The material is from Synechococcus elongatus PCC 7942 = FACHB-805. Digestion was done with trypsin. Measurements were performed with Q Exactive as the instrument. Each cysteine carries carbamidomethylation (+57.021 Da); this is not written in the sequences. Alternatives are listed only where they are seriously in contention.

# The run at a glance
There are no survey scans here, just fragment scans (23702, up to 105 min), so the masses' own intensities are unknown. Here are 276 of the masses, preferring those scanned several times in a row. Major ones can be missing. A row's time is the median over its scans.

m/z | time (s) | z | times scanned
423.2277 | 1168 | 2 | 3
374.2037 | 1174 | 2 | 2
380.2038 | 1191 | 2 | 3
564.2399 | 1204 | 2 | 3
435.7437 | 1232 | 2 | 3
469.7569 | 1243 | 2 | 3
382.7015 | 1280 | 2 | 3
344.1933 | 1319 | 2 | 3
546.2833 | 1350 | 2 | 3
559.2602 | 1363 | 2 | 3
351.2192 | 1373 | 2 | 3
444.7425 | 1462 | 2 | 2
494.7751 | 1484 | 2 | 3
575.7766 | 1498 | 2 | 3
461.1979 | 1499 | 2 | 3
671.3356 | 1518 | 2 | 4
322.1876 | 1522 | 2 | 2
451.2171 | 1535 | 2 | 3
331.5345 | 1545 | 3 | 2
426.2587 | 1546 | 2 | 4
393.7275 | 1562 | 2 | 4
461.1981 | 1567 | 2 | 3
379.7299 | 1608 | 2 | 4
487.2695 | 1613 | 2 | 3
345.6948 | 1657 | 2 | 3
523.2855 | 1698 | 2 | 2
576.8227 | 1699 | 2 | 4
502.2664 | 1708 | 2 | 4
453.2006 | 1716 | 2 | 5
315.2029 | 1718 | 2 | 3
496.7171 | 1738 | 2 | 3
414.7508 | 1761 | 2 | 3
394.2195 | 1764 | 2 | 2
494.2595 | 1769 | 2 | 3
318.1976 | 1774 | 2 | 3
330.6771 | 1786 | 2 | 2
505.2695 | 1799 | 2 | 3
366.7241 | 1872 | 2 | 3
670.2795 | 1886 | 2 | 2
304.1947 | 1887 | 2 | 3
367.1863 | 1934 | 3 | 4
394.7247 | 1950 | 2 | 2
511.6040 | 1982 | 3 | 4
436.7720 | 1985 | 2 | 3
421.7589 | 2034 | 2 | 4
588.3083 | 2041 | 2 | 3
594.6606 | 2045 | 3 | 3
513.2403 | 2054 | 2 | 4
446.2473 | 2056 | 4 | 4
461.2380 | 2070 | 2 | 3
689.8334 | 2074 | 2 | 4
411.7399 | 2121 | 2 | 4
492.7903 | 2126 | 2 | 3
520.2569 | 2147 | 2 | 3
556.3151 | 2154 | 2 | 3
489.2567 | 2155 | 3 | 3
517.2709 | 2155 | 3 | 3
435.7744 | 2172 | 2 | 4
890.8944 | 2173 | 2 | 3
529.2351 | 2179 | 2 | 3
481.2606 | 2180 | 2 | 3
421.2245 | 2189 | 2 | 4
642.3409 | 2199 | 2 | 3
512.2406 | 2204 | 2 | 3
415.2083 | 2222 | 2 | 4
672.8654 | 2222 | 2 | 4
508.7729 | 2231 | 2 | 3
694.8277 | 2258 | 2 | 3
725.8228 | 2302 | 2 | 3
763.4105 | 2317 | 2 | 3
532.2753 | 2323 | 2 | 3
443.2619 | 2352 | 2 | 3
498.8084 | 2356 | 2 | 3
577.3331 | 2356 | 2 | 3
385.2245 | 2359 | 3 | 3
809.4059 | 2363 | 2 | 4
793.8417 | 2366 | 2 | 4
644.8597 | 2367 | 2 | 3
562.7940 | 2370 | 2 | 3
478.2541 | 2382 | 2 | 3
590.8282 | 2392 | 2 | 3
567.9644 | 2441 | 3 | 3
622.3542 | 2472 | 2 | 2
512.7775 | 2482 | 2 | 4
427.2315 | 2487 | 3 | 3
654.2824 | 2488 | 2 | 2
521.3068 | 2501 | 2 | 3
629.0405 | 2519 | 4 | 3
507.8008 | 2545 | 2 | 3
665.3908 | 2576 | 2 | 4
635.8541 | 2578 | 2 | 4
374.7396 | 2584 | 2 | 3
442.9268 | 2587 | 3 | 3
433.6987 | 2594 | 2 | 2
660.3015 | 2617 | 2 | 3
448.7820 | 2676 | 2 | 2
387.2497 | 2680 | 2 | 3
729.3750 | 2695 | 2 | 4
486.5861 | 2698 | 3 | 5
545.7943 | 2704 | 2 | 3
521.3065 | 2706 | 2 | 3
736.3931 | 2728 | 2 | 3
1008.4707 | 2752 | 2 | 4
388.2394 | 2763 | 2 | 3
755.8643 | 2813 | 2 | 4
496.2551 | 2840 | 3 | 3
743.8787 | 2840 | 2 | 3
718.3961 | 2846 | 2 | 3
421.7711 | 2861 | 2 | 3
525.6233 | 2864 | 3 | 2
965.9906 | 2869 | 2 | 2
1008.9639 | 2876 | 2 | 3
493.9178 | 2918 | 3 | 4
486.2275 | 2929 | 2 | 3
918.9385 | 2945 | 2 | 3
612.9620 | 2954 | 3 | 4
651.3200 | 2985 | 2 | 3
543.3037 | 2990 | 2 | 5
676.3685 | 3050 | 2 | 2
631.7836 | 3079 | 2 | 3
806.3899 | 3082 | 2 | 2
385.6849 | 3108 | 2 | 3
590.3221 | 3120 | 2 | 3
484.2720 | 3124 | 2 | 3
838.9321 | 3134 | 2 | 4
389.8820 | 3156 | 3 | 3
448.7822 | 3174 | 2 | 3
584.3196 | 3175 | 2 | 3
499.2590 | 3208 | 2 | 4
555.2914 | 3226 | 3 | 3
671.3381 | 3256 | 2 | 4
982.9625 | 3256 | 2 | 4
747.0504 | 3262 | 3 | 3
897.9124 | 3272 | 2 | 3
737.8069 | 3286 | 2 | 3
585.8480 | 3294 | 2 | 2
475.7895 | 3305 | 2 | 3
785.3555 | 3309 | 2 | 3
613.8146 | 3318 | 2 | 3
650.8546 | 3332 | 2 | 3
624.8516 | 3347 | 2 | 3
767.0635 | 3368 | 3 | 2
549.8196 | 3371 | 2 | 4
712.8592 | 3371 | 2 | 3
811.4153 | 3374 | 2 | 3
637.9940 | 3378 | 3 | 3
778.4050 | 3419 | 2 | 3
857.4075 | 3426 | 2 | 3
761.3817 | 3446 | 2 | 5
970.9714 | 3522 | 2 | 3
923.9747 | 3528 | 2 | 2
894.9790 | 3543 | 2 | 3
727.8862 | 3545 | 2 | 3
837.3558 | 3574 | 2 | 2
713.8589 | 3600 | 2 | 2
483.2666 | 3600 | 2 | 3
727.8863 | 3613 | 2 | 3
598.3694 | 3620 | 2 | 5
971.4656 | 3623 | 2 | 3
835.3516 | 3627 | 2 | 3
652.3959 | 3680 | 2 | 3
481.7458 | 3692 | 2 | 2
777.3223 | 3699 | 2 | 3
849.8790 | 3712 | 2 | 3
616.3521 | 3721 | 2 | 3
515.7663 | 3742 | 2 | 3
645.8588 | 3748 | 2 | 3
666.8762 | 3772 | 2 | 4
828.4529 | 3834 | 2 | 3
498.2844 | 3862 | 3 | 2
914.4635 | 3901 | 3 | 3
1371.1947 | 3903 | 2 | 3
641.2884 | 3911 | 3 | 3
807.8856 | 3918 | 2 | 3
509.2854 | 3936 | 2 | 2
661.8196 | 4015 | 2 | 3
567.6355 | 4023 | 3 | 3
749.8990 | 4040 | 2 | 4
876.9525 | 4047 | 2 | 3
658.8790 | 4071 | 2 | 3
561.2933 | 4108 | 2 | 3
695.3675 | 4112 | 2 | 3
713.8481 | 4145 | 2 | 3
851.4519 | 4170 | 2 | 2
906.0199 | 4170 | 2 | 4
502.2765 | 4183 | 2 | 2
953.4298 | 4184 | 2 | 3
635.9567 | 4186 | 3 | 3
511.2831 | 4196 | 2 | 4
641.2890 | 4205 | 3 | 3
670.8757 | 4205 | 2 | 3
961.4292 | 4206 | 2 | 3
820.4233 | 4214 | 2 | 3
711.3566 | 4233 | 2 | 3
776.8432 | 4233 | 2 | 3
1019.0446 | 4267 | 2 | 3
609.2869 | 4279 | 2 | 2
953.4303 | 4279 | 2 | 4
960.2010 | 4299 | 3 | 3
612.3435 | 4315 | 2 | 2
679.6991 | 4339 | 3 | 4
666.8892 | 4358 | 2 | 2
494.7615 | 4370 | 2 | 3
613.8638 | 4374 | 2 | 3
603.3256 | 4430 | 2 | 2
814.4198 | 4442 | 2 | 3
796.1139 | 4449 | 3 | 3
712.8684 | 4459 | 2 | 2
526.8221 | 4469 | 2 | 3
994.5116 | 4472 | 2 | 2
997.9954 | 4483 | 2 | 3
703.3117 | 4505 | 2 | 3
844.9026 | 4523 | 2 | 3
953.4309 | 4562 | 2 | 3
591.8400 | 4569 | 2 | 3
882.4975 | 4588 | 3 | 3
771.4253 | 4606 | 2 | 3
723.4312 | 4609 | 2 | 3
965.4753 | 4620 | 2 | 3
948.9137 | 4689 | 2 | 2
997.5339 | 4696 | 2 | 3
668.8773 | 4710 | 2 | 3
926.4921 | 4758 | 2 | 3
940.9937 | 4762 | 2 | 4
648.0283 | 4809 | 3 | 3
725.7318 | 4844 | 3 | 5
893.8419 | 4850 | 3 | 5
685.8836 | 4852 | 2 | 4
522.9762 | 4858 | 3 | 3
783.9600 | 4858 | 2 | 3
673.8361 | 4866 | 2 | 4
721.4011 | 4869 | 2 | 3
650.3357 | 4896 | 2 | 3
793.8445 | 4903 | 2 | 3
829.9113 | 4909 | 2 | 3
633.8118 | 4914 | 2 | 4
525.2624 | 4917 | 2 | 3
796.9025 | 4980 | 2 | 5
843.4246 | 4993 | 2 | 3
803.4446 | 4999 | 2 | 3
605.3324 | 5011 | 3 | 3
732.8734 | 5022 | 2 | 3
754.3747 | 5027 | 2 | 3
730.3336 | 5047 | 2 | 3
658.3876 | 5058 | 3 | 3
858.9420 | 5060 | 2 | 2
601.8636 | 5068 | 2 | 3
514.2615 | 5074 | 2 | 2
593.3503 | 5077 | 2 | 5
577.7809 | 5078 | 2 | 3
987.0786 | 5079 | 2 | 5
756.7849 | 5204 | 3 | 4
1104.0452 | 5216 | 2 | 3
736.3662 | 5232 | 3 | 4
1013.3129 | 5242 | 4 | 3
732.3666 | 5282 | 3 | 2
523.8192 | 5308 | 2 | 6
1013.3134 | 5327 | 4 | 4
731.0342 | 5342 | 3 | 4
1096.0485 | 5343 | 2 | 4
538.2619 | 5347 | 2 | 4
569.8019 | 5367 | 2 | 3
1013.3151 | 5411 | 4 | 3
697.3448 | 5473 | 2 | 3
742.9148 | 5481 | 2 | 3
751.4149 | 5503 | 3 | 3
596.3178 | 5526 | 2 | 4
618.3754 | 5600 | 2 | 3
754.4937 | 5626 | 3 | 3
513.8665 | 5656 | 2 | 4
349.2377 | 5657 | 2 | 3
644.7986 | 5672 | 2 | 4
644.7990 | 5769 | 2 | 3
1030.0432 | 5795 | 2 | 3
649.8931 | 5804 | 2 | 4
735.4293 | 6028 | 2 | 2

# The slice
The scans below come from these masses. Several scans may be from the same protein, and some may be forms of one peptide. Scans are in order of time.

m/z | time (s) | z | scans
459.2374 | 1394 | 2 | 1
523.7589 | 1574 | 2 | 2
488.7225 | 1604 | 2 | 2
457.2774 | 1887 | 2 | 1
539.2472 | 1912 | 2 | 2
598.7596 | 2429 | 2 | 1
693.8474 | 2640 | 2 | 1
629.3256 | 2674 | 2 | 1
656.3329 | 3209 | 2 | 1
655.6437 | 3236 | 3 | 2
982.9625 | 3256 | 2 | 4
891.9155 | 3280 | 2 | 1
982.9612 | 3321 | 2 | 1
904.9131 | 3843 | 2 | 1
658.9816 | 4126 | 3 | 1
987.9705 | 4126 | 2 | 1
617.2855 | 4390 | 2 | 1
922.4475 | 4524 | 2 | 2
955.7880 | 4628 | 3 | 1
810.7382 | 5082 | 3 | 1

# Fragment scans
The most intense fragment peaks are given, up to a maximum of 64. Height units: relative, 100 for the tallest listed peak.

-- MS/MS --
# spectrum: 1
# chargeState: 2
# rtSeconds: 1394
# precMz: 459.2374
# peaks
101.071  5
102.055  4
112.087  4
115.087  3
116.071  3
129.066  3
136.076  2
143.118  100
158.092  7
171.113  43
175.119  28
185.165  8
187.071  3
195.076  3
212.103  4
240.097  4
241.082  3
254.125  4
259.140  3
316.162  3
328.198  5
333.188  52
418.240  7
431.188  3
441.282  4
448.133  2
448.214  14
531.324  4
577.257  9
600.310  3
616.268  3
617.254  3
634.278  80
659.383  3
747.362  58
Candidate peptides:
* AVIGEDGTR: 99%
From: Phosphate-binding protein (Synpcc7942_2444, Q31KE5)
Marked peaks:
m/z 102.055: immonium E
m/z 112.087: immonium R-17
m/z 143.118: a2
m/z 158.092: y1-17
m/z 171.113: b2
m/z 175.119: y1
m/z 187.071: int. GE
m/z 259.140: y2-17
m/z 316.162: y3-17
m/z 333.188: y3
m/z 431.188: y4-17
m/z 448.214: y4
m/z 577.257: y5
m/z 616.268: y6-18
m/z 617.254: y6-17
m/z 634.278: y6
m/z 747.362: y7

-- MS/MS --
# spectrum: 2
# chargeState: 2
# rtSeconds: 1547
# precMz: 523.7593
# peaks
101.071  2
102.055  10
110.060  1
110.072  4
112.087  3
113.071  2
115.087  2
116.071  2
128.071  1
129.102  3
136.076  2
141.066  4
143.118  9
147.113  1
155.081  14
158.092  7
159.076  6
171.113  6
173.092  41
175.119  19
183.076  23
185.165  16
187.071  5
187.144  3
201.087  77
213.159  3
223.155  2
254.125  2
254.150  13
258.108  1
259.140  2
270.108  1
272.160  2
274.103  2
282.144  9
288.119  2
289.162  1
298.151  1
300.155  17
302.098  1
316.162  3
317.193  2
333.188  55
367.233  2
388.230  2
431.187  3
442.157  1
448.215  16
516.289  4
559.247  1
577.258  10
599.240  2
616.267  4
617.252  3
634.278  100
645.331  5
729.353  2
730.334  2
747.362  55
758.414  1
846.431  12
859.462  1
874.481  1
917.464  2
Compared with scan 1, this peptide measures about 129.04 Da heavier. Recurring here: scan 1's y1, y3, y4, y5, y6 and y7. Moved by the same mass: that scan's b2 to 300.155 (b3 here).
Candidate peptides:
* EAVIGEDGTR: 99%
From: Phosphate-binding protein (Synpcc7942_2444, Q31KE5)
Marked peaks:
m/z 102.055: a1
m/z 112.087: immonium R-17
m/z 141.066: int. GT-18
m/z 143.118: int. AV-28
m/z 158.092: y1-17
m/z 159.076: int. GT
m/z 171.113: int. AV
m/z 173.092: a2
m/z 175.119: y1
m/z 183.076: b2-18
m/z 185.165: int. VI-28
m/z 187.071: int. GE
m/z 201.087: b2
m/z 213.159: int. VI
m/z 259.140: y2-17
m/z 272.160: a3
m/z 274.103: int. DGT
m/z 282.144: b3-18
m/z 300.155: b3
m/z 302.098: int. GED
m/z 316.162: y3-17
m/z 333.188: y3
m/z 431.187: y4-17
m/z 448.215: y4
m/z 559.247: y5-18
m/z 577.258: y5
m/z 616.267: y6-18
m/z 617.252: y6-17
m/z 634.278: y6
m/z 729.353: y7-18
m/z 730.334: y7-17
m/z 747.362: y7
m/z 846.431: y8
m/z 917.464: y9

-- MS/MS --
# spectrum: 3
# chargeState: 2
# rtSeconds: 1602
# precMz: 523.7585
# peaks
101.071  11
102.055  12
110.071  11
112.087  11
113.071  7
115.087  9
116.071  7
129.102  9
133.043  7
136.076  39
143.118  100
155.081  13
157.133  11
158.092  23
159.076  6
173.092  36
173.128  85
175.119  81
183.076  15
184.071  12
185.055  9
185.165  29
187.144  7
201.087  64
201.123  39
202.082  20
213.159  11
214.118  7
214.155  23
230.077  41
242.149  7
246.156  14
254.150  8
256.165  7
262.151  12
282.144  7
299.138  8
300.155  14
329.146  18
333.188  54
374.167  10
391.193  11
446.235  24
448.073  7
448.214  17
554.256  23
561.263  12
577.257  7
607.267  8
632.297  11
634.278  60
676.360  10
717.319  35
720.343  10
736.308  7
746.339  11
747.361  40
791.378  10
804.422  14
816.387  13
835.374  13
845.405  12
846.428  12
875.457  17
The same precursor as scan 2. Recurring here: that scan's b3, y1, y3, y4, y5, y6, y7 and y8.
Candidate peptides:
* EAVIGEDGTR: 99%
From: Phosphate-binding protein (Synpcc7942_2444, Q31KE5)
Marked peaks:
m/z 102.055: a1
m/z 112.087: immonium R-17
m/z 158.092: y1-17
m/z 173.092: a2
m/z 175.119: y1
m/z 183.076: b2-18
m/z 201.087: b2
m/z 282.144: b3-18
m/z 300.155: b3
m/z 333.188: y3
m/z 448.214: y4
m/z 577.257: y5
m/z 634.278: y6
m/z 747.361: y7
m/z 846.428: y8
Probable co-eluting peptide: SIVNADAEAR [z=2] - b2 201.123, y2 246.156, y4 446.235, y5 561.263, y6 632.297, y7 746.339, y8 845.405

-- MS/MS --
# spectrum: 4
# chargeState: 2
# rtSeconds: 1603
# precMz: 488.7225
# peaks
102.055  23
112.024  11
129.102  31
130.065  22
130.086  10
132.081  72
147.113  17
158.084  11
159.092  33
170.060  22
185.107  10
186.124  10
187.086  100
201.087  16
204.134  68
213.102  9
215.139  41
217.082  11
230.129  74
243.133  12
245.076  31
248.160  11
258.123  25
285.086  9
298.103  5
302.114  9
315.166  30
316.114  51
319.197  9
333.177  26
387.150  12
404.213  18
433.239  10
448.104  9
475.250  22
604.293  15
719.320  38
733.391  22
Candidate peptides:
* AWDEAAEGK: 99%
From: Phosphate-binding protein (Synpcc7942_2444, Q31KE5)
Marked peaks:
m/z 102.055: immonium E
m/z 129.102: y1-18
m/z 130.086: y1-17
m/z 147.113: y1
m/z 159.092: immonium W
m/z 186.124: y2-18
m/z 204.134: y2
m/z 230.129: a2
m/z 258.123: b2
m/z 298.103: int. DEA-18
m/z 315.166: y3-18
m/z 316.114: int. DEA
m/z 333.177: y3
m/z 387.150: int. DEAA
m/z 404.213: y4
m/z 475.250: y5
m/z 604.293: y6
m/z 719.320: y7

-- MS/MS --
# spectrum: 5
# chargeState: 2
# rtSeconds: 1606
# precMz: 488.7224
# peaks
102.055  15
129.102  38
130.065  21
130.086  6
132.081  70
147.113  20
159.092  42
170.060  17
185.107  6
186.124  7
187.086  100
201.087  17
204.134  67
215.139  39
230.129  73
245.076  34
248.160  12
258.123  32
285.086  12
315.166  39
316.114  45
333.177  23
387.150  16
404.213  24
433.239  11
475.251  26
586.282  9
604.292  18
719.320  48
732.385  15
Same precursor as scan 4 and at about the same time. Recurring here: scan 4's b2, y1, y2, y3, y4, y5, y6 and y7.
Candidate peptides:
* AWDEAAEGK: 99%
From: Phosphate-binding protein (Synpcc7942_2444, Q31KE5)
Marked peaks:
m/z 102.055: immonium E
m/z 129.102: y1-18
m/z 130.086: y1-17
m/z 147.113: y1
m/z 159.092: immonium W
m/z 186.124: y2-18
m/z 201.087: int. EA
m/z 204.134: y2
m/z 230.129: a2
m/z 245.076: int. DE
m/z 258.123: b2
m/z 315.166: y3-18
m/z 316.114: int. DEA
m/z 333.177: y3
m/z 387.150: int. DEAA
m/z 404.213: y4
m/z 475.251: y5
m/z 586.282: y6-18
m/z 604.292: y6
m/z 719.320: y7

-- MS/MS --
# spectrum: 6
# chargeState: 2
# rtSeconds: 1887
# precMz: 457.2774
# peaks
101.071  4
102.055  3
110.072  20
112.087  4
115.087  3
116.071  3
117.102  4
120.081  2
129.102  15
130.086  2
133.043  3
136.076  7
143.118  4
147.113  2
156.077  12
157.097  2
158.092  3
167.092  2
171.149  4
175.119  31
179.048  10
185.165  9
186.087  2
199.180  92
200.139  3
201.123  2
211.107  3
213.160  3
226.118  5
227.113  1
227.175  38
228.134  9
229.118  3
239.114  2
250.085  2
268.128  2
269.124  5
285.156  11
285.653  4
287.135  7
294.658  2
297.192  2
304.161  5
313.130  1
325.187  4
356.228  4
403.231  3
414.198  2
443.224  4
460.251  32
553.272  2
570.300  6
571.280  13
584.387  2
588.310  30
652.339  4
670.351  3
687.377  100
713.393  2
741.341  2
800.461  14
Candidate peptides:
* IIVQGVER: 99%
From: Phosphate-binding protein (Synpcc7942_2444, Q31KE5)
Marked peaks:
m/z 101.071: immonium Q
m/z 102.055: immonium E
m/z 112.087: immonium R-17
m/z 129.102: int. GV-28
m/z 157.097: int. GV
m/z 158.092: y1-17
m/z 175.119: y1
m/z 185.165: int. IV-28
m/z 186.087: int. QG
m/z 199.180: a2
m/z 200.139: int. VQ-28
m/z 201.123: int. VE-28
m/z 211.107: int. VE-18
m/z 213.160: int. IV
m/z 227.175: b2
m/z 228.134: int. VQ
m/z 229.118: int. VE
m/z 285.156: int. VQG
m/z 285.653: y5-18^2+
m/z 287.135: y2-17
m/z 294.658: y5^2+
m/z 304.161: y2
m/z 403.231: y3
m/z 414.198: int. QGVE
m/z 443.224: y4-17
m/z 460.251: y4
m/z 570.300: y5-18
m/z 571.280: y5-17
m/z 588.310: y5
m/z 670.351: y6-17
m/z 687.377: y6
m/z 800.461: y7

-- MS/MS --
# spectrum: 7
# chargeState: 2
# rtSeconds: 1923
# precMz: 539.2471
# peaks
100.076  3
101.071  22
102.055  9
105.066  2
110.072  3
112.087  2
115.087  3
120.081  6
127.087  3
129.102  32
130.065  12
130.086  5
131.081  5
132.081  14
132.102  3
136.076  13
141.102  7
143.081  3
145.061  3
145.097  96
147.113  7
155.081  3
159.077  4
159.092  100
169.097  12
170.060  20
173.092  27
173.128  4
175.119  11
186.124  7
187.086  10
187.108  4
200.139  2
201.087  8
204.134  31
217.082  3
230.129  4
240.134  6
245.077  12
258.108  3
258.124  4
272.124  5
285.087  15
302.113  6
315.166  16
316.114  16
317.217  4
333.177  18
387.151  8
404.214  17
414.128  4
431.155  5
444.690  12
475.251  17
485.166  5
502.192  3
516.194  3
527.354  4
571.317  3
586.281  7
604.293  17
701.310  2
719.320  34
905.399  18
Relative to scan 4, the neutral mass is about 101.05 Da heavier. Recurring here: that scan's y1, y2, y3, y4, y5, y6 and y7.
Candidate peptides:
* TAWDEAAEGK: 99%
From: Phosphate-binding protein (Synpcc7942_2444, Q31KE5)
Marked peaks:
m/z 102.055: immonium E
m/z 115.087: int. AA-28
m/z 129.102: y1-18
m/z 130.086: y1-17
m/z 143.081: int. AA
m/z 145.097: a2
m/z 147.113: y1
m/z 155.081: b2-18
m/z 159.092: immonium W
m/z 173.092: b2
m/z 186.124: y2-18
m/z 187.108: y2-17
m/z 201.087: int. EA
m/z 204.134: y2
m/z 217.082: int. DE-28
m/z 230.129: int. AW-28
m/z 245.077: int. DE
m/z 258.108: int. AEG
m/z 258.124: int. AW
m/z 272.124: int. EAA
m/z 302.113: int. WD
m/z 315.166: y3-18
m/z 316.114: int. DEA
m/z 333.177: y3
m/z 387.151: int. DEAA
m/z 404.214: y4
m/z 431.155: int. WDE
m/z 444.690: y8-17^2+
m/z 475.251: y5
m/z 502.192: int. AWDE
m/z 586.281: y6-18
m/z 604.293: y6
m/z 701.310: y7-18
m/z 719.320: y7
m/z 905.399: y8

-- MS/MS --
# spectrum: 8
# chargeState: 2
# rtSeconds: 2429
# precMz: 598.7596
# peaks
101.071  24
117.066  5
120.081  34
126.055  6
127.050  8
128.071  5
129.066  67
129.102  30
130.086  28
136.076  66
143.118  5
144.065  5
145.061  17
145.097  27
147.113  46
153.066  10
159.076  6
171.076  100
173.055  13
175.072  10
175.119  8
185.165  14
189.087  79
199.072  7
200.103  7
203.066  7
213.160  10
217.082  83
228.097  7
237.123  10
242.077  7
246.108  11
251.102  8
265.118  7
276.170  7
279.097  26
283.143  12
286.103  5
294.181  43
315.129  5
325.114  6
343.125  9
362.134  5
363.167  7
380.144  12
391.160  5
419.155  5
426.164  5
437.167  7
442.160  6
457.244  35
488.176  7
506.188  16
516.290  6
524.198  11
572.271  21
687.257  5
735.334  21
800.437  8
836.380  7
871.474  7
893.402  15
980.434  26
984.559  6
Candidate peptides:
* TDSGTYDYFK: 99%
From: Phosphate-binding protein (Synpcc7942_2444, Q31KE5)
Marked peaks:
m/z 117.066: int. SG-28
m/z 120.081: immonium F
m/z 127.050: int. SG-18
m/z 129.102: y1-18
m/z 130.086: y1-17
m/z 136.076: immonium Y
m/z 145.061: int. SG
m/z 147.113: y1
m/z 159.076: int. GT
m/z 175.072: int. DS-28
m/z 189.087: a2
m/z 199.072: b2-18
m/z 203.066: int. DS
m/z 217.082: b2
m/z 228.097: int. SGT-18
m/z 237.123: int. TY-28
m/z 246.108: int. SGT
m/z 251.102: int. YD-28
m/z 265.118: int. TY
m/z 276.170: y2-18
m/z 279.097: int. YD
m/z 286.103: b3-18
m/z 294.181: y2
m/z 343.125: b4-18
m/z 362.134: int. TYD-18
m/z 380.144: int. TYD
m/z 426.164: int. DYF
m/z 437.167: int. GTYD
m/z 442.160: int. YDY
m/z 457.244: y3
m/z 572.271: y4
m/z 735.334: y5
m/z 836.380: y6
m/z 893.402: y7
m/z 980.434: y8

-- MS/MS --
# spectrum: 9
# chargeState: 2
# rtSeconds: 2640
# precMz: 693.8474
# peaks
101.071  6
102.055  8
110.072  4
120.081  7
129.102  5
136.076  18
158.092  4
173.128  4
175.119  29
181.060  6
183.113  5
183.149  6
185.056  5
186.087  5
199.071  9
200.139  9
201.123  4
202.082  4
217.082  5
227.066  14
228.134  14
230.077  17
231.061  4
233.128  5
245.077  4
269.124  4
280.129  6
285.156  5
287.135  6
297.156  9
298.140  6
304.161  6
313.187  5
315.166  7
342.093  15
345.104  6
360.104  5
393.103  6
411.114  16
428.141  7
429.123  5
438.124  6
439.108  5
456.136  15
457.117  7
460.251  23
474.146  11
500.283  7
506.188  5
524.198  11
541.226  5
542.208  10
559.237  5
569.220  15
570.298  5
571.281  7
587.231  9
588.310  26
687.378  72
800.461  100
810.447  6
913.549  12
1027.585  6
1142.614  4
Compared with scan 6, the neutral mass is about 473.14 Da heavier. The peaks in common include that scan's y1, y2, y4, y5, y6 and y7.
Candidate peptides:
* EDDNIIVQGVER: 99%
From: Phosphate-binding protein (Synpcc7942_2444, Q31KE5)
Marked peaks:
m/z 101.071: immonium Q
m/z 102.055: a1
m/z 158.092: y1-17
m/z 175.119: y1
m/z 186.087: int. QG
m/z 200.139: int. NI-28
m/z 202.082: int. DN-28
m/z 217.082: a2
m/z 227.066: b2-18
m/z 228.134: int. NI
m/z 230.077: int. DN
m/z 231.061: int. DD
m/z 245.077: b2
m/z 285.156: int. VQG
m/z 287.135: y2-17
m/z 304.161: y2
m/z 342.093: b3-18
m/z 345.104: int. DDN
m/z 360.104: b3
m/z 456.136: b4-18
m/z 457.117: b4-17
m/z 460.251: y4
m/z 474.146: b4
m/z 559.237: a5
m/z 569.220: b5-18
m/z 570.298: y5-18
m/z 571.281: y5-17
m/z 587.231: b5
m/z 588.310: y5
m/z 687.378: y6
m/z 800.461: y7
m/z 913.549: y8
m/z 1027.585: y9
m/z 1142.614: y10

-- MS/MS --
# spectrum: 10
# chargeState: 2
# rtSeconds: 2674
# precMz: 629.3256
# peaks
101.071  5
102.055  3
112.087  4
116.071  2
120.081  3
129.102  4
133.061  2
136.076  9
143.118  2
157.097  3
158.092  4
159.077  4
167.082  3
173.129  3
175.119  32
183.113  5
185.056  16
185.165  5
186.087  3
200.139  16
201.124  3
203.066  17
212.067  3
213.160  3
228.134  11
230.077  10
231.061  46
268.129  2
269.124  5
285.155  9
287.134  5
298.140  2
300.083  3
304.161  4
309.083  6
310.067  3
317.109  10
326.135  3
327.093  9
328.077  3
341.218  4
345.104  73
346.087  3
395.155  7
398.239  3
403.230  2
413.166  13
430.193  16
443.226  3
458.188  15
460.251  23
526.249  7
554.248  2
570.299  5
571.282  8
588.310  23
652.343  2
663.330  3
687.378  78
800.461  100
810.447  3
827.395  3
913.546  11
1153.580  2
Compared with scan 9, the neutral mass is about 129.04 Da lighter. The peaks in common include scan 9's y1, y2, y4, y5, y6, y7 and y8. Moved by the same mass: scan 9's b3 to 231.061 (b2 here), b4 to 345.104 (b3 here), b5 to 458.188 (b4 here).
Candidate peptides:
* DDNIIVQGVER: 99%
From: Phosphate-binding protein (Synpcc7942_2444, Q31KE5)
Marked peaks:
m/z 101.071: immonium Q
m/z 102.055: immonium E
m/z 112.087: immonium R-17
m/z 129.102: int. GV-28
m/z 157.097: int. GV
m/z 158.092: y1-17
m/z 175.119: y1
m/z 185.165: int. IV-28
m/z 186.087: int. QG
m/z 200.139: int. NI-28
m/z 203.066: a2
m/z 213.160: int. IV
m/z 228.134: int. NI
m/z 230.077: int. DN
m/z 231.061: b2
m/z 285.155: int. VQG
m/z 287.134: y2-17
m/z 304.161: y2
m/z 317.109: a3
m/z 327.093: b3-18
m/z 328.077: b3-17
m/z 341.218: int. NII
m/z 345.104: b3
m/z 398.239: int. IVQG
m/z 403.230: y3
m/z 430.193: a4
m/z 443.226: y4-17
m/z 458.188: b4
m/z 460.251: y4
m/z 554.248: b5-17
m/z 570.299: y5-18
m/z 588.310: y5
m/z 687.378: y6
m/z 800.461: y7
m/z 913.546: y8

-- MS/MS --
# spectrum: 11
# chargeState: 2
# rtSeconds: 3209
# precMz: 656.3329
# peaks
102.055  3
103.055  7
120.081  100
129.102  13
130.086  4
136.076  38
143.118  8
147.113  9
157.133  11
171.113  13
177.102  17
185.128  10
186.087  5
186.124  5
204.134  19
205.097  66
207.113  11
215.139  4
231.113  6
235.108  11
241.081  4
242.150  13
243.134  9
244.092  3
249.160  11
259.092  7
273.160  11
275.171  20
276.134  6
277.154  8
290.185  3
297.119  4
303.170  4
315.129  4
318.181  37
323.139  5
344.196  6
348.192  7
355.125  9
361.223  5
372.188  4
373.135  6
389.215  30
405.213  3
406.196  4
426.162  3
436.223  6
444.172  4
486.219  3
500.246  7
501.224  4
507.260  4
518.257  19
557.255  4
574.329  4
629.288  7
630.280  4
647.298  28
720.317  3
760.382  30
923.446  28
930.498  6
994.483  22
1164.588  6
Candidate peptides:
* FGLAYLEENAGK: 99%
From: Phosphate-binding protein (Synpcc7942_2444, Q31KE5)
Marked peaks:
m/z 102.055: immonium E
m/z 120.081: immonium F
m/z 129.102: y1-18
m/z 130.086: y1-17
m/z 136.076: immonium Y
m/z 143.118: int. GL-28
m/z 147.113: y1
m/z 157.133: int. LA-28
m/z 171.113: int. GL
m/z 177.102: a2
m/z 185.128: int. LA
m/z 186.087: int. NA
m/z 186.124: y2-18
m/z 204.134: y2
m/z 205.097: b2
m/z 207.113: int. AY-28
m/z 215.139: int. LE-28
m/z 235.108: int. AY
m/z 241.081: int. EE-18
m/z 242.150: int. GLA
m/z 243.134: int. LE
m/z 244.092: int. EN
m/z 249.160: int. YL-28
m/z 259.092: int. EE
m/z 275.171: y3
m/z 277.154: int. YL
m/z 290.185: a3
m/z 297.119: int. ENA-18
m/z 315.129: int. ENA
m/z 318.181: b3
m/z 348.192: int. LAY
m/z 355.125: int. EEN-18
m/z 361.223: a4
m/z 372.188: y4-17
m/z 373.135: int. EEN
m/z 389.215: b4
m/z 405.213: int. GLAY
m/z 406.196: int. YLE
m/z 444.172: int. EENA
m/z 486.219: int. LEEN
m/z 500.246: y5-18
m/z 501.224: y5-17
m/z 518.257: y5
m/z 629.288: y6-18
m/z 647.298: y6
m/z 760.382: y7
m/z 923.446: b8
m/z 994.483: y9
m/z 1164.588: y11

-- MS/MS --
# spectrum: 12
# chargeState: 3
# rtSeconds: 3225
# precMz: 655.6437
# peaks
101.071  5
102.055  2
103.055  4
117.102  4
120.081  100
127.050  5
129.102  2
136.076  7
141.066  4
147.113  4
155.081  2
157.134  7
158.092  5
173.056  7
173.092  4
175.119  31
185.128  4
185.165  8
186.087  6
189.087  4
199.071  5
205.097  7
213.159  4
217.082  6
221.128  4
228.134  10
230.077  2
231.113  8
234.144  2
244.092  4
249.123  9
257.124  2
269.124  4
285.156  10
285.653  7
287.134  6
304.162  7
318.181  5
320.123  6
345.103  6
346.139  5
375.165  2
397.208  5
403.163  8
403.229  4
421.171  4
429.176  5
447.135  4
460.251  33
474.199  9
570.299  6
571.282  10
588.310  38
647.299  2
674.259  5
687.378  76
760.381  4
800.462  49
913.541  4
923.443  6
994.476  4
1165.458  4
Relative to scan 9, the neutral mass is about 578.23 Da heavier. Shared peaks include scan 9's y1, y2, y4, y5, y6, y7 and y8. Moved by the same mass: scan 9's b5 to 1165.458 (b11 here).
Candidate peptides:
* GDFTASEDDNIIVQGVER: 99%
From: Phosphate-binding protein (Synpcc7942_2444, Q31KE5)
Marked peaks:
m/z 101.071: immonium Q
m/z 102.055: immonium E
m/z 120.081: immonium F
m/z 155.081: int. TA-18
m/z 158.092: y1-17
m/z 173.056: b2
m/z 173.092: int. TA
m/z 175.119: y1
m/z 185.165: int. IV-28
m/z 186.087: int. QG
m/z 189.087: int. SE-28
m/z 199.071: int. SE-18
m/z 213.159: int. IV
m/z 217.082: int. SE
m/z 221.128: int. FT-28
m/z 228.134: int. NI
m/z 230.077: int. DN
m/z 231.113: int. FT-18
m/z 249.123: int. FT
m/z 285.156: int. VQG
m/z 285.653: y5-18^2+
m/z 287.134: y2-17
m/z 304.162: y2
m/z 320.123: b3
m/z 345.103: int. DDN
m/z 403.163: b4-18
m/z 403.229: y3
m/z 421.171: b4
m/z 447.135: int. SEDD
m/z 460.251: y4
m/z 474.199: b5-18
m/z 570.299: y5-18
m/z 571.282: y5-17
m/z 588.310: y5
m/z 687.378: y6
m/z 800.462: y7
m/z 913.541: y8
m/z 1165.458: b11

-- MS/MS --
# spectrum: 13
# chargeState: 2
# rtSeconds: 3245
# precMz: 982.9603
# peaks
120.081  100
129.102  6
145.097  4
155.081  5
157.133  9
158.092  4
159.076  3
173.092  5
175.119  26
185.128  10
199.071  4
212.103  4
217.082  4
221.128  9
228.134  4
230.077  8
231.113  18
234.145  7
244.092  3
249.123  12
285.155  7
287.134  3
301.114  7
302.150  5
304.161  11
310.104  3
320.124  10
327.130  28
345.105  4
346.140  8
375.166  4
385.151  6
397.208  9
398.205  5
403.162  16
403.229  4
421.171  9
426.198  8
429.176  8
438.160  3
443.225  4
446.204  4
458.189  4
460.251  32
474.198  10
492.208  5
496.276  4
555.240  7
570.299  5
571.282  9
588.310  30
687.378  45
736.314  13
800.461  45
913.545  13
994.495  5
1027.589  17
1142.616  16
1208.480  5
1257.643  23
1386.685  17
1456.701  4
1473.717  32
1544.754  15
Same neutral mass as scan 12, in a different charge state and at about the same time. Recurring here: scan 12's y1, y2, y3, y4, y5, y6, y7 and y8.
Candidate peptides:
* GDFTASEDDNIIVQGVER: 99%
From: Phosphate-binding protein (Synpcc7942_2444, Q31KE5)
Marked peaks:
m/z 120.081: immonium F
m/z 145.097: int. TA-28
m/z 155.081: int. TA-18
m/z 158.092: y1-17
m/z 159.076: int. AS
m/z 173.092: int. TA
m/z 175.119: y1
m/z 199.071: int. SE-18
m/z 217.082: int. SE
m/z 221.128: int. FT-28
m/z 228.134: int. NI
m/z 230.077: int. DN
m/z 231.113: int. FT-18
m/z 249.123: int. FT
m/z 285.155: int. VQG
m/z 287.134: y2-17
m/z 304.161: y2
m/z 320.124: b3
m/z 345.105: int. DDN
m/z 403.162: b4-18
m/z 403.229: y3
m/z 421.171: b4
m/z 443.225: y4-17
m/z 458.189: int. DDNI
m/z 460.251: y4
m/z 474.198: b5-18
m/z 492.208: b5
m/z 570.299: y5-18
m/z 571.282: y5-17
m/z 588.310: y5
m/z 687.378: y6
m/z 800.461: y7
m/z 913.545: y8
m/z 1027.589: y9
m/z 1142.616: y10
m/z 1257.643: y11
m/z 1386.685: y12
m/z 1456.701: y13-17
m/z 1473.717: y13
m/z 1544.754: y14

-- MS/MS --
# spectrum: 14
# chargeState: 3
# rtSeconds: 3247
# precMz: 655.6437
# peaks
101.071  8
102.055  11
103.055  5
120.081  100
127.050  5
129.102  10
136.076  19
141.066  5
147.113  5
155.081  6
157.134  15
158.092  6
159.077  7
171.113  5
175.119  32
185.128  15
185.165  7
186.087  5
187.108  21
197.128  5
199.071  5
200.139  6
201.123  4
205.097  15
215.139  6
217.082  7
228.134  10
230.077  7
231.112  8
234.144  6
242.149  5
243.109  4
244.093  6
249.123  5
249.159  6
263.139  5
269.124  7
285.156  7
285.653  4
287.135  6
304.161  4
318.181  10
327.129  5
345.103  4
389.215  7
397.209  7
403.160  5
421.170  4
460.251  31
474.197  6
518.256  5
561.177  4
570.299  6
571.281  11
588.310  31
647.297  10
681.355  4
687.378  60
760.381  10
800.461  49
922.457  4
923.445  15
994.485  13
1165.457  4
Same precursor as scan 12 and at about the same time. Recurring here: that scan's b4, b11, y1, y2, y4, y5, y6 and y7.
Candidate peptides:
* GDFTASEDDNIIVQGVER: 90%
From: Phosphate-binding protein (Synpcc7942_2444, Q31KE5)
Marked peaks:
m/z 101.071: immonium Q
m/z 102.055: immonium E
m/z 120.081: immonium F
m/z 141.066: int. AS-18
m/z 158.092: y1-17
m/z 159.077: int. AS
m/z 175.119: y1
m/z 186.087: int. QG
m/z 199.071: int. SE-18
m/z 200.139: int. NI-28
m/z 217.082: int. SE
m/z 228.134: int. NI
m/z 230.077: int. DN
m/z 231.112: int. FT-18
m/z 249.123: int. FT
m/z 285.156: int. VQG
m/z 285.653: y5-18^2+
m/z 287.135: y2-17
m/z 304.161: y2
m/z 345.103: int. DDN
m/z 403.160: b4-18
m/z 421.170: b4
m/z 460.251: y4
m/z 474.197: b5-18
m/z 570.299: y5-18
m/z 571.281: y5-17
m/z 588.310: y5
m/z 687.378: y6
m/z 800.461: y7
m/z 1165.457: b11

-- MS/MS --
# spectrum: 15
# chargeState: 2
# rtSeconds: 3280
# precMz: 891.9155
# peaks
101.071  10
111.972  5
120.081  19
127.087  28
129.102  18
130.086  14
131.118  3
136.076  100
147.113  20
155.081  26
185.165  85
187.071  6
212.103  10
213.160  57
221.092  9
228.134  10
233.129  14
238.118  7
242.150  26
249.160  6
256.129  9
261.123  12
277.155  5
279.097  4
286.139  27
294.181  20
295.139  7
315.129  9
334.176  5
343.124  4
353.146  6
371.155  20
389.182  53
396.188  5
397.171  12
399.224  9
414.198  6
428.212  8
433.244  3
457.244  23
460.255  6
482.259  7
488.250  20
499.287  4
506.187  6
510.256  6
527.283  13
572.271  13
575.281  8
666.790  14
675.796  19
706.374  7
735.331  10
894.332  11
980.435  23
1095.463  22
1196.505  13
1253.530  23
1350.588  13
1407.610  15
Against scan 8, the neutral mass is about 586.31 Da heavier. Shared peaks include scan 8's y1, y2, y3, y4, y5 and y8.
Candidate peptides:
* VLYGPGTDSGTYDYFK: 99%
From: Phosphate-binding protein (Synpcc7942_2444, Q31KE5)
Marked peaks:
m/z 120.081: immonium F
m/z 127.087: int. GP-28
m/z 129.102: y1-18
m/z 130.086: y1-17
m/z 136.076: immonium Y
m/z 147.113: y1
m/z 155.081: int. GP
m/z 185.165: a2
m/z 212.103: int. GPG
m/z 213.160: b2
m/z 221.092: int. YG
m/z 238.118: int. PGT-18
m/z 256.129: int. PGT
m/z 277.155: y2-17
m/z 279.097: int. YD
m/z 294.181: y2
m/z 334.176: int. LYG
m/z 371.155: int. PGTD
m/z 433.244: b4
m/z 457.244: y3
m/z 572.271: y4
m/z 666.790: y12-18^2+
m/z 675.796: y12^2+
m/z 735.331: y5
m/z 980.435: y8
m/z 1095.463: y9
m/z 1196.505: y10
m/z 1253.530: y11
m/z 1350.588: y12
m/z 1407.610: y13

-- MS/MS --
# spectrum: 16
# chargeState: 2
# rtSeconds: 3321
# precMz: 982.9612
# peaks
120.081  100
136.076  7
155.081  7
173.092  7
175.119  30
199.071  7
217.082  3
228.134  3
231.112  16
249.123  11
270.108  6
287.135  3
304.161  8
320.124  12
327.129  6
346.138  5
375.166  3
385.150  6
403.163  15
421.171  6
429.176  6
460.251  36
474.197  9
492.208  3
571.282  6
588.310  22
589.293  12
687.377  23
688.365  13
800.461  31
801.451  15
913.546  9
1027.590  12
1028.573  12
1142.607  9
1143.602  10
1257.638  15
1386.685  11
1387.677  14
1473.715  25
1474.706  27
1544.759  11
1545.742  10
Same neutral mass as scan 12, in a different charge state, but 2 min later. Recurring here: that scan's b4, y1, y2, y4, y5, y6, y7 and y8.
Candidate peptides:
* GDFTASEDDNIIVQGVER: 99%
From: Phosphate-binding protein (Synpcc7942_2444, Q31KE5)
Marked peaks:
m/z 120.081: immonium F
m/z 155.081: int. TA-18
m/z 173.092: int. TA
m/z 175.119: y1
m/z 199.071: int. SE-18
m/z 217.082: int. SE
m/z 228.134: int. NI
m/z 231.112: int. FT-18
m/z 249.123: int. FT
m/z 287.135: y2-17
m/z 304.161: y2
m/z 320.124: b3
m/z 403.163: b4-18
m/z 421.171: b4
m/z 460.251: y4
m/z 474.197: b5-18
m/z 492.208: b5
m/z 571.282: y5-17
m/z 588.310: y5
m/z 687.377: y6
m/z 800.461: y7
m/z 913.546: y8
m/z 1027.590: y9
m/z 1142.607: y10
m/z 1143.602: y10 13C
m/z 1257.638: y11
m/z 1386.685: y12
m/z 1387.677: y12 13C
m/z 1473.715: y13
m/z 1474.706: y13 13C
m/z 1544.759: y14

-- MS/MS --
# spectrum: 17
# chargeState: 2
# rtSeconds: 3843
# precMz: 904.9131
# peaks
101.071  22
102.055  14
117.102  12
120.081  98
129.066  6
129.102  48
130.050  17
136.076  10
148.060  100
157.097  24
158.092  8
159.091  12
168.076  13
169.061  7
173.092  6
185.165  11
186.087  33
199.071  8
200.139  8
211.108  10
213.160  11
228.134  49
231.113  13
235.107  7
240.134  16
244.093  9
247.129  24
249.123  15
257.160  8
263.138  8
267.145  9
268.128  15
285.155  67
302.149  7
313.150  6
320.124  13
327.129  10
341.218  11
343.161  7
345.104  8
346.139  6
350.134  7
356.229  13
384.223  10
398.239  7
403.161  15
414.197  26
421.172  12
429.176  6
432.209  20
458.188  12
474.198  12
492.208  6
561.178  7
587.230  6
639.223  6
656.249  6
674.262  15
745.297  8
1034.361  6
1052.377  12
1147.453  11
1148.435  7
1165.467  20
Compared with scan 13, this peptide measures about 156.09 Da lighter. The peaks in common include scan 13's b3, b4 and b5. Moved by the same mass: that scan's y3 to 247.129 (y2 here), y5 to 432.209 (y4 here).
Candidate peptides:
* GDFTASEDDNIIVQGVE: 99%
From: Phosphate-binding protein (Synpcc7942_2444, Q31KE5)
Marked peaks:
m/z 101.071: immonium Q
m/z 102.055: immonium E
m/z 120.081: immonium F
m/z 130.050: y1-18
m/z 148.060: y1
m/z 247.129: y2
m/z 285.155: int. VQG
m/z 320.124: b3
m/z 341.218: int. NII
m/z 343.161: int. DNI
m/z 345.104: int. DDN
m/z 384.223: int. VQGV
m/z 398.239: int. IVQG
m/z 403.161: b4-18
m/z 414.197: y4-18
m/z 421.172: b4
m/z 432.209: y4
m/z 458.188: int. DDNI
m/z 474.198: b5-18
m/z 492.208: b5
m/z 1034.361: b10-18
m/z 1052.377: b10
m/z 1147.453: b11-18
m/z 1148.435: b11-17
m/z 1165.467: b11

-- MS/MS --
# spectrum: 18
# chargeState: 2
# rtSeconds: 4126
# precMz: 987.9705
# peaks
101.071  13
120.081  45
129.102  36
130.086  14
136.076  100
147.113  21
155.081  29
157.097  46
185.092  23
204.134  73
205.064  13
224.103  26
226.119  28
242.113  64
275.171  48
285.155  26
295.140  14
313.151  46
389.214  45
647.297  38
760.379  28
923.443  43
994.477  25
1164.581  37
Compared with scan 11, this peptide measures about 663.28 Da heavier. Shared peaks include that scan's y1, y2, y3, y6, y7, y9 and y11.
Candidate peptides:
* SPGAM[Oxidation]GFFGLAYLEENAGK: 99%
From: Phosphate-binding protein (Synpcc7942_2444, Q31KE5)
Marked peaks:
m/z 120.081: immonium F
m/z 129.102: y1-18
m/z 130.086: y1-17
m/z 136.076: immonium Y
m/z 147.113: y1
m/z 155.081: int. PG
m/z 157.097: a2
m/z 185.092: b2
m/z 204.134: y2
m/z 205.064: int. M[Oxidation]G
m/z 224.103: b3-18
m/z 226.119: int. PGA
m/z 242.113: b3
m/z 275.171: y3
m/z 285.155: a4
m/z 295.140: b4-18
m/z 313.151: b4
m/z 389.214: y4
m/z 647.297: y6
m/z 760.379: y7
m/z 923.443: y8
m/z 994.477: y9
m/z 1164.581: y11

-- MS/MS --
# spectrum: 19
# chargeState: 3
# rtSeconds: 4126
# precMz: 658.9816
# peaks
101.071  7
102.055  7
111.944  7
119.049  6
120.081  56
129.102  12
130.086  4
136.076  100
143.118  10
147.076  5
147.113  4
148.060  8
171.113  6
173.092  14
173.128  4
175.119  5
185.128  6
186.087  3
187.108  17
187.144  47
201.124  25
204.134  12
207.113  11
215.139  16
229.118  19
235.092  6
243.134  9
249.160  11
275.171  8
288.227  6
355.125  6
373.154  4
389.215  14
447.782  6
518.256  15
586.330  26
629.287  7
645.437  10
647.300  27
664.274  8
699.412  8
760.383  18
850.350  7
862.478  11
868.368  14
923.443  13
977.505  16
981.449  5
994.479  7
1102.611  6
Same neutral mass as scan 18, in a different charge state and at about the same time. Recurring here: that scan's y1, y2, y3, y4, y6, y7, y8 and y9.
Candidate peptides:
* SPGAM[Oxidation]GFFGLAYLEENAGK: 98%
From: Phosphate-binding protein (Synpcc7942_2444, Q31KE5)
Marked peaks:
m/z 102.055: immonium E
m/z 120.081: immonium F
m/z 129.102: y1-18
m/z 130.086: y1-17
m/z 136.076: immonium Y
m/z 143.118: int. GL-28
m/z 147.113: y1
m/z 171.113: int. GL
m/z 185.128: int. LA
m/z 186.087: int. NA
m/z 187.108: y2-17
m/z 204.134: y2
m/z 215.139: int. LE-28
m/z 243.134: int. LE
m/z 275.171: y3
m/z 373.154: int. PGAM[Oxidation]
m/z 389.215: y4
m/z 518.256: y5
m/z 629.287: y6-18
m/z 647.300: y6
m/z 664.274: b7
m/z 760.383: y7
m/z 850.350: b9-18
m/z 868.368: b9
m/z 923.443: y8
m/z 981.449: b10
m/z 994.479: y9

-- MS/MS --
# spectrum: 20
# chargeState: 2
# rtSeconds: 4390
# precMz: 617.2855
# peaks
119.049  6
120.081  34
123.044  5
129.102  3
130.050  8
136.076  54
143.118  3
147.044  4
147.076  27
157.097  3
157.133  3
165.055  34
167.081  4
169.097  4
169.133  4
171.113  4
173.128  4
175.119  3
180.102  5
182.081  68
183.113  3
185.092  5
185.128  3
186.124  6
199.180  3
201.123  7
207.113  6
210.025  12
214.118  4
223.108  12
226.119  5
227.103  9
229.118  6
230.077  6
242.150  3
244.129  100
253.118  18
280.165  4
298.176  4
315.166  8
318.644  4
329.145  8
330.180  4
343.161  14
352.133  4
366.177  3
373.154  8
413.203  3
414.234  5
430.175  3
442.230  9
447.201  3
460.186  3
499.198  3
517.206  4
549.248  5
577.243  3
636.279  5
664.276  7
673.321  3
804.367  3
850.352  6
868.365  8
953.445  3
Against scan 19, the neutral mass is about 741.37 Da lighter. Recurring here: that scan's b7 and b9. Shifted by that mass: scan 19's y8 to 182.081 (y1 here), y9 to 253.118 (y2 here).
Candidate peptides:
* SPGAM[Oxidation]GFFGLAY: 98%
From: Phosphate-binding protein (Synpcc7942_2444, Q31KE5)
Marked peaks:
m/z 120.081: immonium F
m/z 136.076: immonium Y
m/z 157.097: a2
m/z 167.081: b2-18
m/z 182.081: y1
m/z 185.092: b2
m/z 214.118: a3
m/z 226.119: int. PGA
m/z 242.150: int. GLA
m/z 253.118: y2
m/z 352.133: int. M[Oxidation]GF
m/z 373.154: int. PGAM[Oxidation]
m/z 430.175: int. PGAM[Oxidation]G
m/z 460.186: b5
m/z 499.198: b6-18
m/z 517.206: b6
m/z 577.243: int. PGAM[Oxidation]GF
m/z 636.279: a7
m/z 664.276: b7
m/z 804.367: b9-64
m/z 850.352: b9-18
m/z 868.365: b9

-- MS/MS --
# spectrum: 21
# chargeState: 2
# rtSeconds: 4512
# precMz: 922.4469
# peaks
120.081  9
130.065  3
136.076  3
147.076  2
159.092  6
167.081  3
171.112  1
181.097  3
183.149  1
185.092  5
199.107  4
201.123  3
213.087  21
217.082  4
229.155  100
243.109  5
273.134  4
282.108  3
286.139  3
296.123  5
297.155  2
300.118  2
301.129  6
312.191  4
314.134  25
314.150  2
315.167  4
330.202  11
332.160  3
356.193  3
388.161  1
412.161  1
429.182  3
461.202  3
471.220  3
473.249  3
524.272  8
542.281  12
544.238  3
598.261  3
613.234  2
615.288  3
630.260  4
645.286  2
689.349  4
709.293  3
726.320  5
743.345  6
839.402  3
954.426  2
Candidate peptides:
* ISNWNQIDPSFPDTPL: 99%
From: Phosphate-binding protein (Synpcc7942_2444, Q31KE5)
Marked peaks:
m/z 120.081: immonium F
m/z 159.092: immonium W
m/z 167.081: int. PS-18
m/z 171.112: int. TP-28
m/z 181.097: int. TP-18
m/z 185.092: int. PS
m/z 199.107: int. TP
m/z 201.123: b2
m/z 213.087: int. DP
m/z 217.082: int. DT
m/z 229.155: y2
m/z 243.109: int. NQ
m/z 273.134: int. NW-28
m/z 282.108: int. DPS-18
m/z 296.123: int. PDT-18
m/z 297.155: b3-18
m/z 300.118: int. DPS
m/z 301.129: int. NW
m/z 312.191: y3-18
m/z 314.134: int. PDT
m/z 314.150: int. PSF-18
m/z 315.167: b3
m/z 330.202: y3
m/z 332.160: int. PSF
m/z 356.193: int. NQI
m/z 388.161: int. SNW
m/z 461.202: int. FPDT
m/z 471.220: int. NQID
m/z 524.272: y5-18
m/z 542.281: y5
m/z 544.238: int. PSFPD
m/z 598.261: b5-17
m/z 615.288: b5
m/z 645.286: int. PSFPDT
m/z 689.349: y6
m/z 726.320: b6-17
m/z 743.345: b6
m/z 839.402: b7-17
m/z 954.426: b8-17

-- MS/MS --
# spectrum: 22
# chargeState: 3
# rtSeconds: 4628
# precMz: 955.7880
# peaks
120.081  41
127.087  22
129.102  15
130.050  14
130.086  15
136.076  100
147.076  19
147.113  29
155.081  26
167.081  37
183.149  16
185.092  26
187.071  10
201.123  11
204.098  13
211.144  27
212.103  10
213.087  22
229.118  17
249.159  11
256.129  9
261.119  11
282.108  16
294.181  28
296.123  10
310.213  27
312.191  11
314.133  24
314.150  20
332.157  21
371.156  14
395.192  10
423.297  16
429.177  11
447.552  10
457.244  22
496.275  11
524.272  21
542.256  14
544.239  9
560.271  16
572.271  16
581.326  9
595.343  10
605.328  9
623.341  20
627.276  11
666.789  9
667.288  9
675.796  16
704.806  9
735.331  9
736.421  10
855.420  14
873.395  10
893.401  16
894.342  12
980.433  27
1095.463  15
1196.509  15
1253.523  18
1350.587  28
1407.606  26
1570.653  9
Compared with scan 15, this peptide measures about 1082.53 Da heavier. The peaks in common include that scan's y5, y8, y9, y10, y11, y12, y12^2+ and y13.
Candidate peptides:
* IDPSFPDTPLVLYGPGTDSGTYDYFK: 99%
From: Phosphate-binding protein (Synpcc7942_2444, Q31KE5)
Marked peaks:
m/z 120.081: immonium F
m/z 127.087: int. GP-28
m/z 129.102: y1-18
m/z 130.086: y1-17
m/z 136.076: immonium Y
m/z 147.113: y1
m/z 155.081: int. GP
m/z 167.081: int. PS-18
m/z 183.149: int. PL-28
m/z 185.092: int. PS
m/z 201.123: a2
m/z 211.144: int. PL
m/z 212.103: int. GPG
m/z 213.087: int. DP
m/z 229.118: b2
m/z 256.129: int. PGT
m/z 294.181: y2
m/z 296.123: int. PDT-18
m/z 310.213: int. PLV
m/z 312.191: int. TPL
m/z 314.133: int. PDT
m/z 314.150: int. PSF-18
m/z 332.157: int. PSF
m/z 371.156: int. PGTD
m/z 395.192: b4-18
m/z 423.297: int. PLVL
m/z 457.244: y3
m/z 524.272: int. PDTPL
m/z 542.256: b5-18
m/z 544.239: int. PSFPD
m/z 560.271: b5
m/z 572.271: y4
m/z 623.341: int. PDTPLV
m/z 666.789: y12-18^2+
m/z 667.288: y12-17^2+
m/z 675.796: y12^2+
m/z 735.331: y5
m/z 873.395: b8
m/z 893.401: y7
m/z 980.433: y8
m/z 1095.463: y9
m/z 1196.509: y10
m/z 1253.523: y11
m/z 1350.587: y12
m/z 1407.606: y13

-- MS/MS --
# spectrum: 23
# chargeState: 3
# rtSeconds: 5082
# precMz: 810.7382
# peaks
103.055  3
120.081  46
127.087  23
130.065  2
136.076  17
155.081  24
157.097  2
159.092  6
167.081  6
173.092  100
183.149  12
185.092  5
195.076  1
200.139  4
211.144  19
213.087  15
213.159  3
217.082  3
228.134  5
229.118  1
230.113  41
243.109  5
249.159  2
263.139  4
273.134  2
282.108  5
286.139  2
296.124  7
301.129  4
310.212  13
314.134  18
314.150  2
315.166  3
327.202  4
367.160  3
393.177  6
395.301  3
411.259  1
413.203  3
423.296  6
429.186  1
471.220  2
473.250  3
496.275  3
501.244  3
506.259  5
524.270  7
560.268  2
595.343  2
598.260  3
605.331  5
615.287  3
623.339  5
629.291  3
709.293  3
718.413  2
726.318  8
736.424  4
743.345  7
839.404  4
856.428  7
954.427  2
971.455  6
Compared with scan 21, this peptide measures about 586.31 Da heavier. Recurring here: scan 21's b3, b5 and b6.
Candidate peptides:
* ISNWNQIDPSFPDTPLVLYGPG: 99%
From: Phosphate-binding protein (Synpcc7942_2444, Q31KE5)
Marked peaks:
m/z 120.081: immonium F
m/z 136.076: immonium Y
m/z 155.081: y2-18
m/z 157.097: int. PS-28
m/z 159.092: immonium W
m/z 167.081: int. PS-18
m/z 173.092: y2
m/z 183.149: int. PL-28
m/z 185.092: int. PS
m/z 211.144: int. PL
m/z 213.087: int. DP
m/z 213.159: int. LV
m/z 217.082: int. DT
m/z 229.118: int. ID
m/z 230.113: y3
m/z 243.109: int. NQ
m/z 273.134: int. NW-28
m/z 296.124: int. PDT-18
m/z 301.129: int. NW
m/z 310.212: int. PLV
m/z 314.134: int. PDT
m/z 315.166: b3
m/z 393.177: y4
m/z 411.259: int. TPLV
m/z 413.203: int. IDPS
m/z 423.296: int. PLVL
m/z 429.186: int. WNQ
m/z 471.220: int. NQID
m/z 473.250: a4
m/z 501.244: b4
m/z 506.259: y5
m/z 524.270: int. PDTPL
m/z 598.260: b5-17
m/z 605.331: y6
m/z 615.287: b5
m/z 623.339: int. PDTPLV
m/z 718.413: y7
m/z 726.318: b6-17
m/z 743.345: b6
m/z 839.404: b7-17
m/z 856.428: b7
m/z 954.427: b8-17
m/z 971.455: b8

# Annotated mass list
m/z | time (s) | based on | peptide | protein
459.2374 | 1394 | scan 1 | AVIGEDGTR | Phosphate-binding protein (Q31KE5)
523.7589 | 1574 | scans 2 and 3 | EAVIGEDGTR | Phosphate-binding protein (Q31KE5)
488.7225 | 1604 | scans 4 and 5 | AWDEAAEGK | Phosphate-binding protein (Q31KE5)
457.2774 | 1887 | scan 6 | IIVQGVER | Phosphate-binding protein (Q31KE5)
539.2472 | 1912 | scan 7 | TAWDEAAEGK | Phosphate-binding protein (Q31KE5)
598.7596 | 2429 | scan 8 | TDSGTYDYFK | Phosphate-binding protein (Q31KE5)
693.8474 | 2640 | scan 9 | EDDNIIVQGVER | Phosphate-binding protein (Q31KE5)
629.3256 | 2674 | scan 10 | DDNIIVQGVER | Phosphate-binding protein (Q31KE5)
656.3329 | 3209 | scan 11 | FGLAYLEENAGK | Phosphate-binding protein (Q31KE5)
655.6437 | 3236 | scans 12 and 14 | GDFTASEDDNIIVQGVER | Phosphate-binding protein (Q31KE5)
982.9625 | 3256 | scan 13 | GDFTASEDDNIIVQGVER | Phosphate-binding protein (Q31KE5)
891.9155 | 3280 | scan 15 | VLYGPGTDSGTYDYFK | Phosphate-binding protein (Q31KE5)
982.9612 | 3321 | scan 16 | GDFTASEDDNIIVQGVER | Phosphate-binding protein (Q31KE5)
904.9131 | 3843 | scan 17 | GDFTASEDDNIIVQGVE | Phosphate-binding protein (Q31KE5)
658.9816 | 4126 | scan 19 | SPGAM[Oxidation]GFFGLAYLEENAGK | Phosphate-binding protein (Q31KE5)
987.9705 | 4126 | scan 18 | SPGAM[Oxidation]GFFGLAYLEENAGK | Phosphate-binding protein (Q31KE5)
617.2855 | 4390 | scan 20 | SPGAM[Oxidation]GFFGLAY | Phosphate-binding protein (Q31KE5)
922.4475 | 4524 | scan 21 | ISNWNQIDPSFPDTPL | Phosphate-binding protein (Q31KE5)
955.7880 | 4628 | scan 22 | IDPSFPDTPLVLYGPGTDSGTYDYFK | Phosphate-binding protein (Q31KE5)
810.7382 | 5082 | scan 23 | ISNWNQIDPSFPDTPLVLYGPG | Phosphate-binding protein (Q31KE5)

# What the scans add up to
- Scans 1, 2, 3, 4, 5, 6, 7, 8, 9, 10, 11, 12, 13, 14, 15, 16, 17, 18, 19, 20, 21, 22 and 23: 17 peptides of Phosphate-binding protein (Synpcc7942_2444, Q31KE5). These scans cover residues 143-231 of its 337 residues.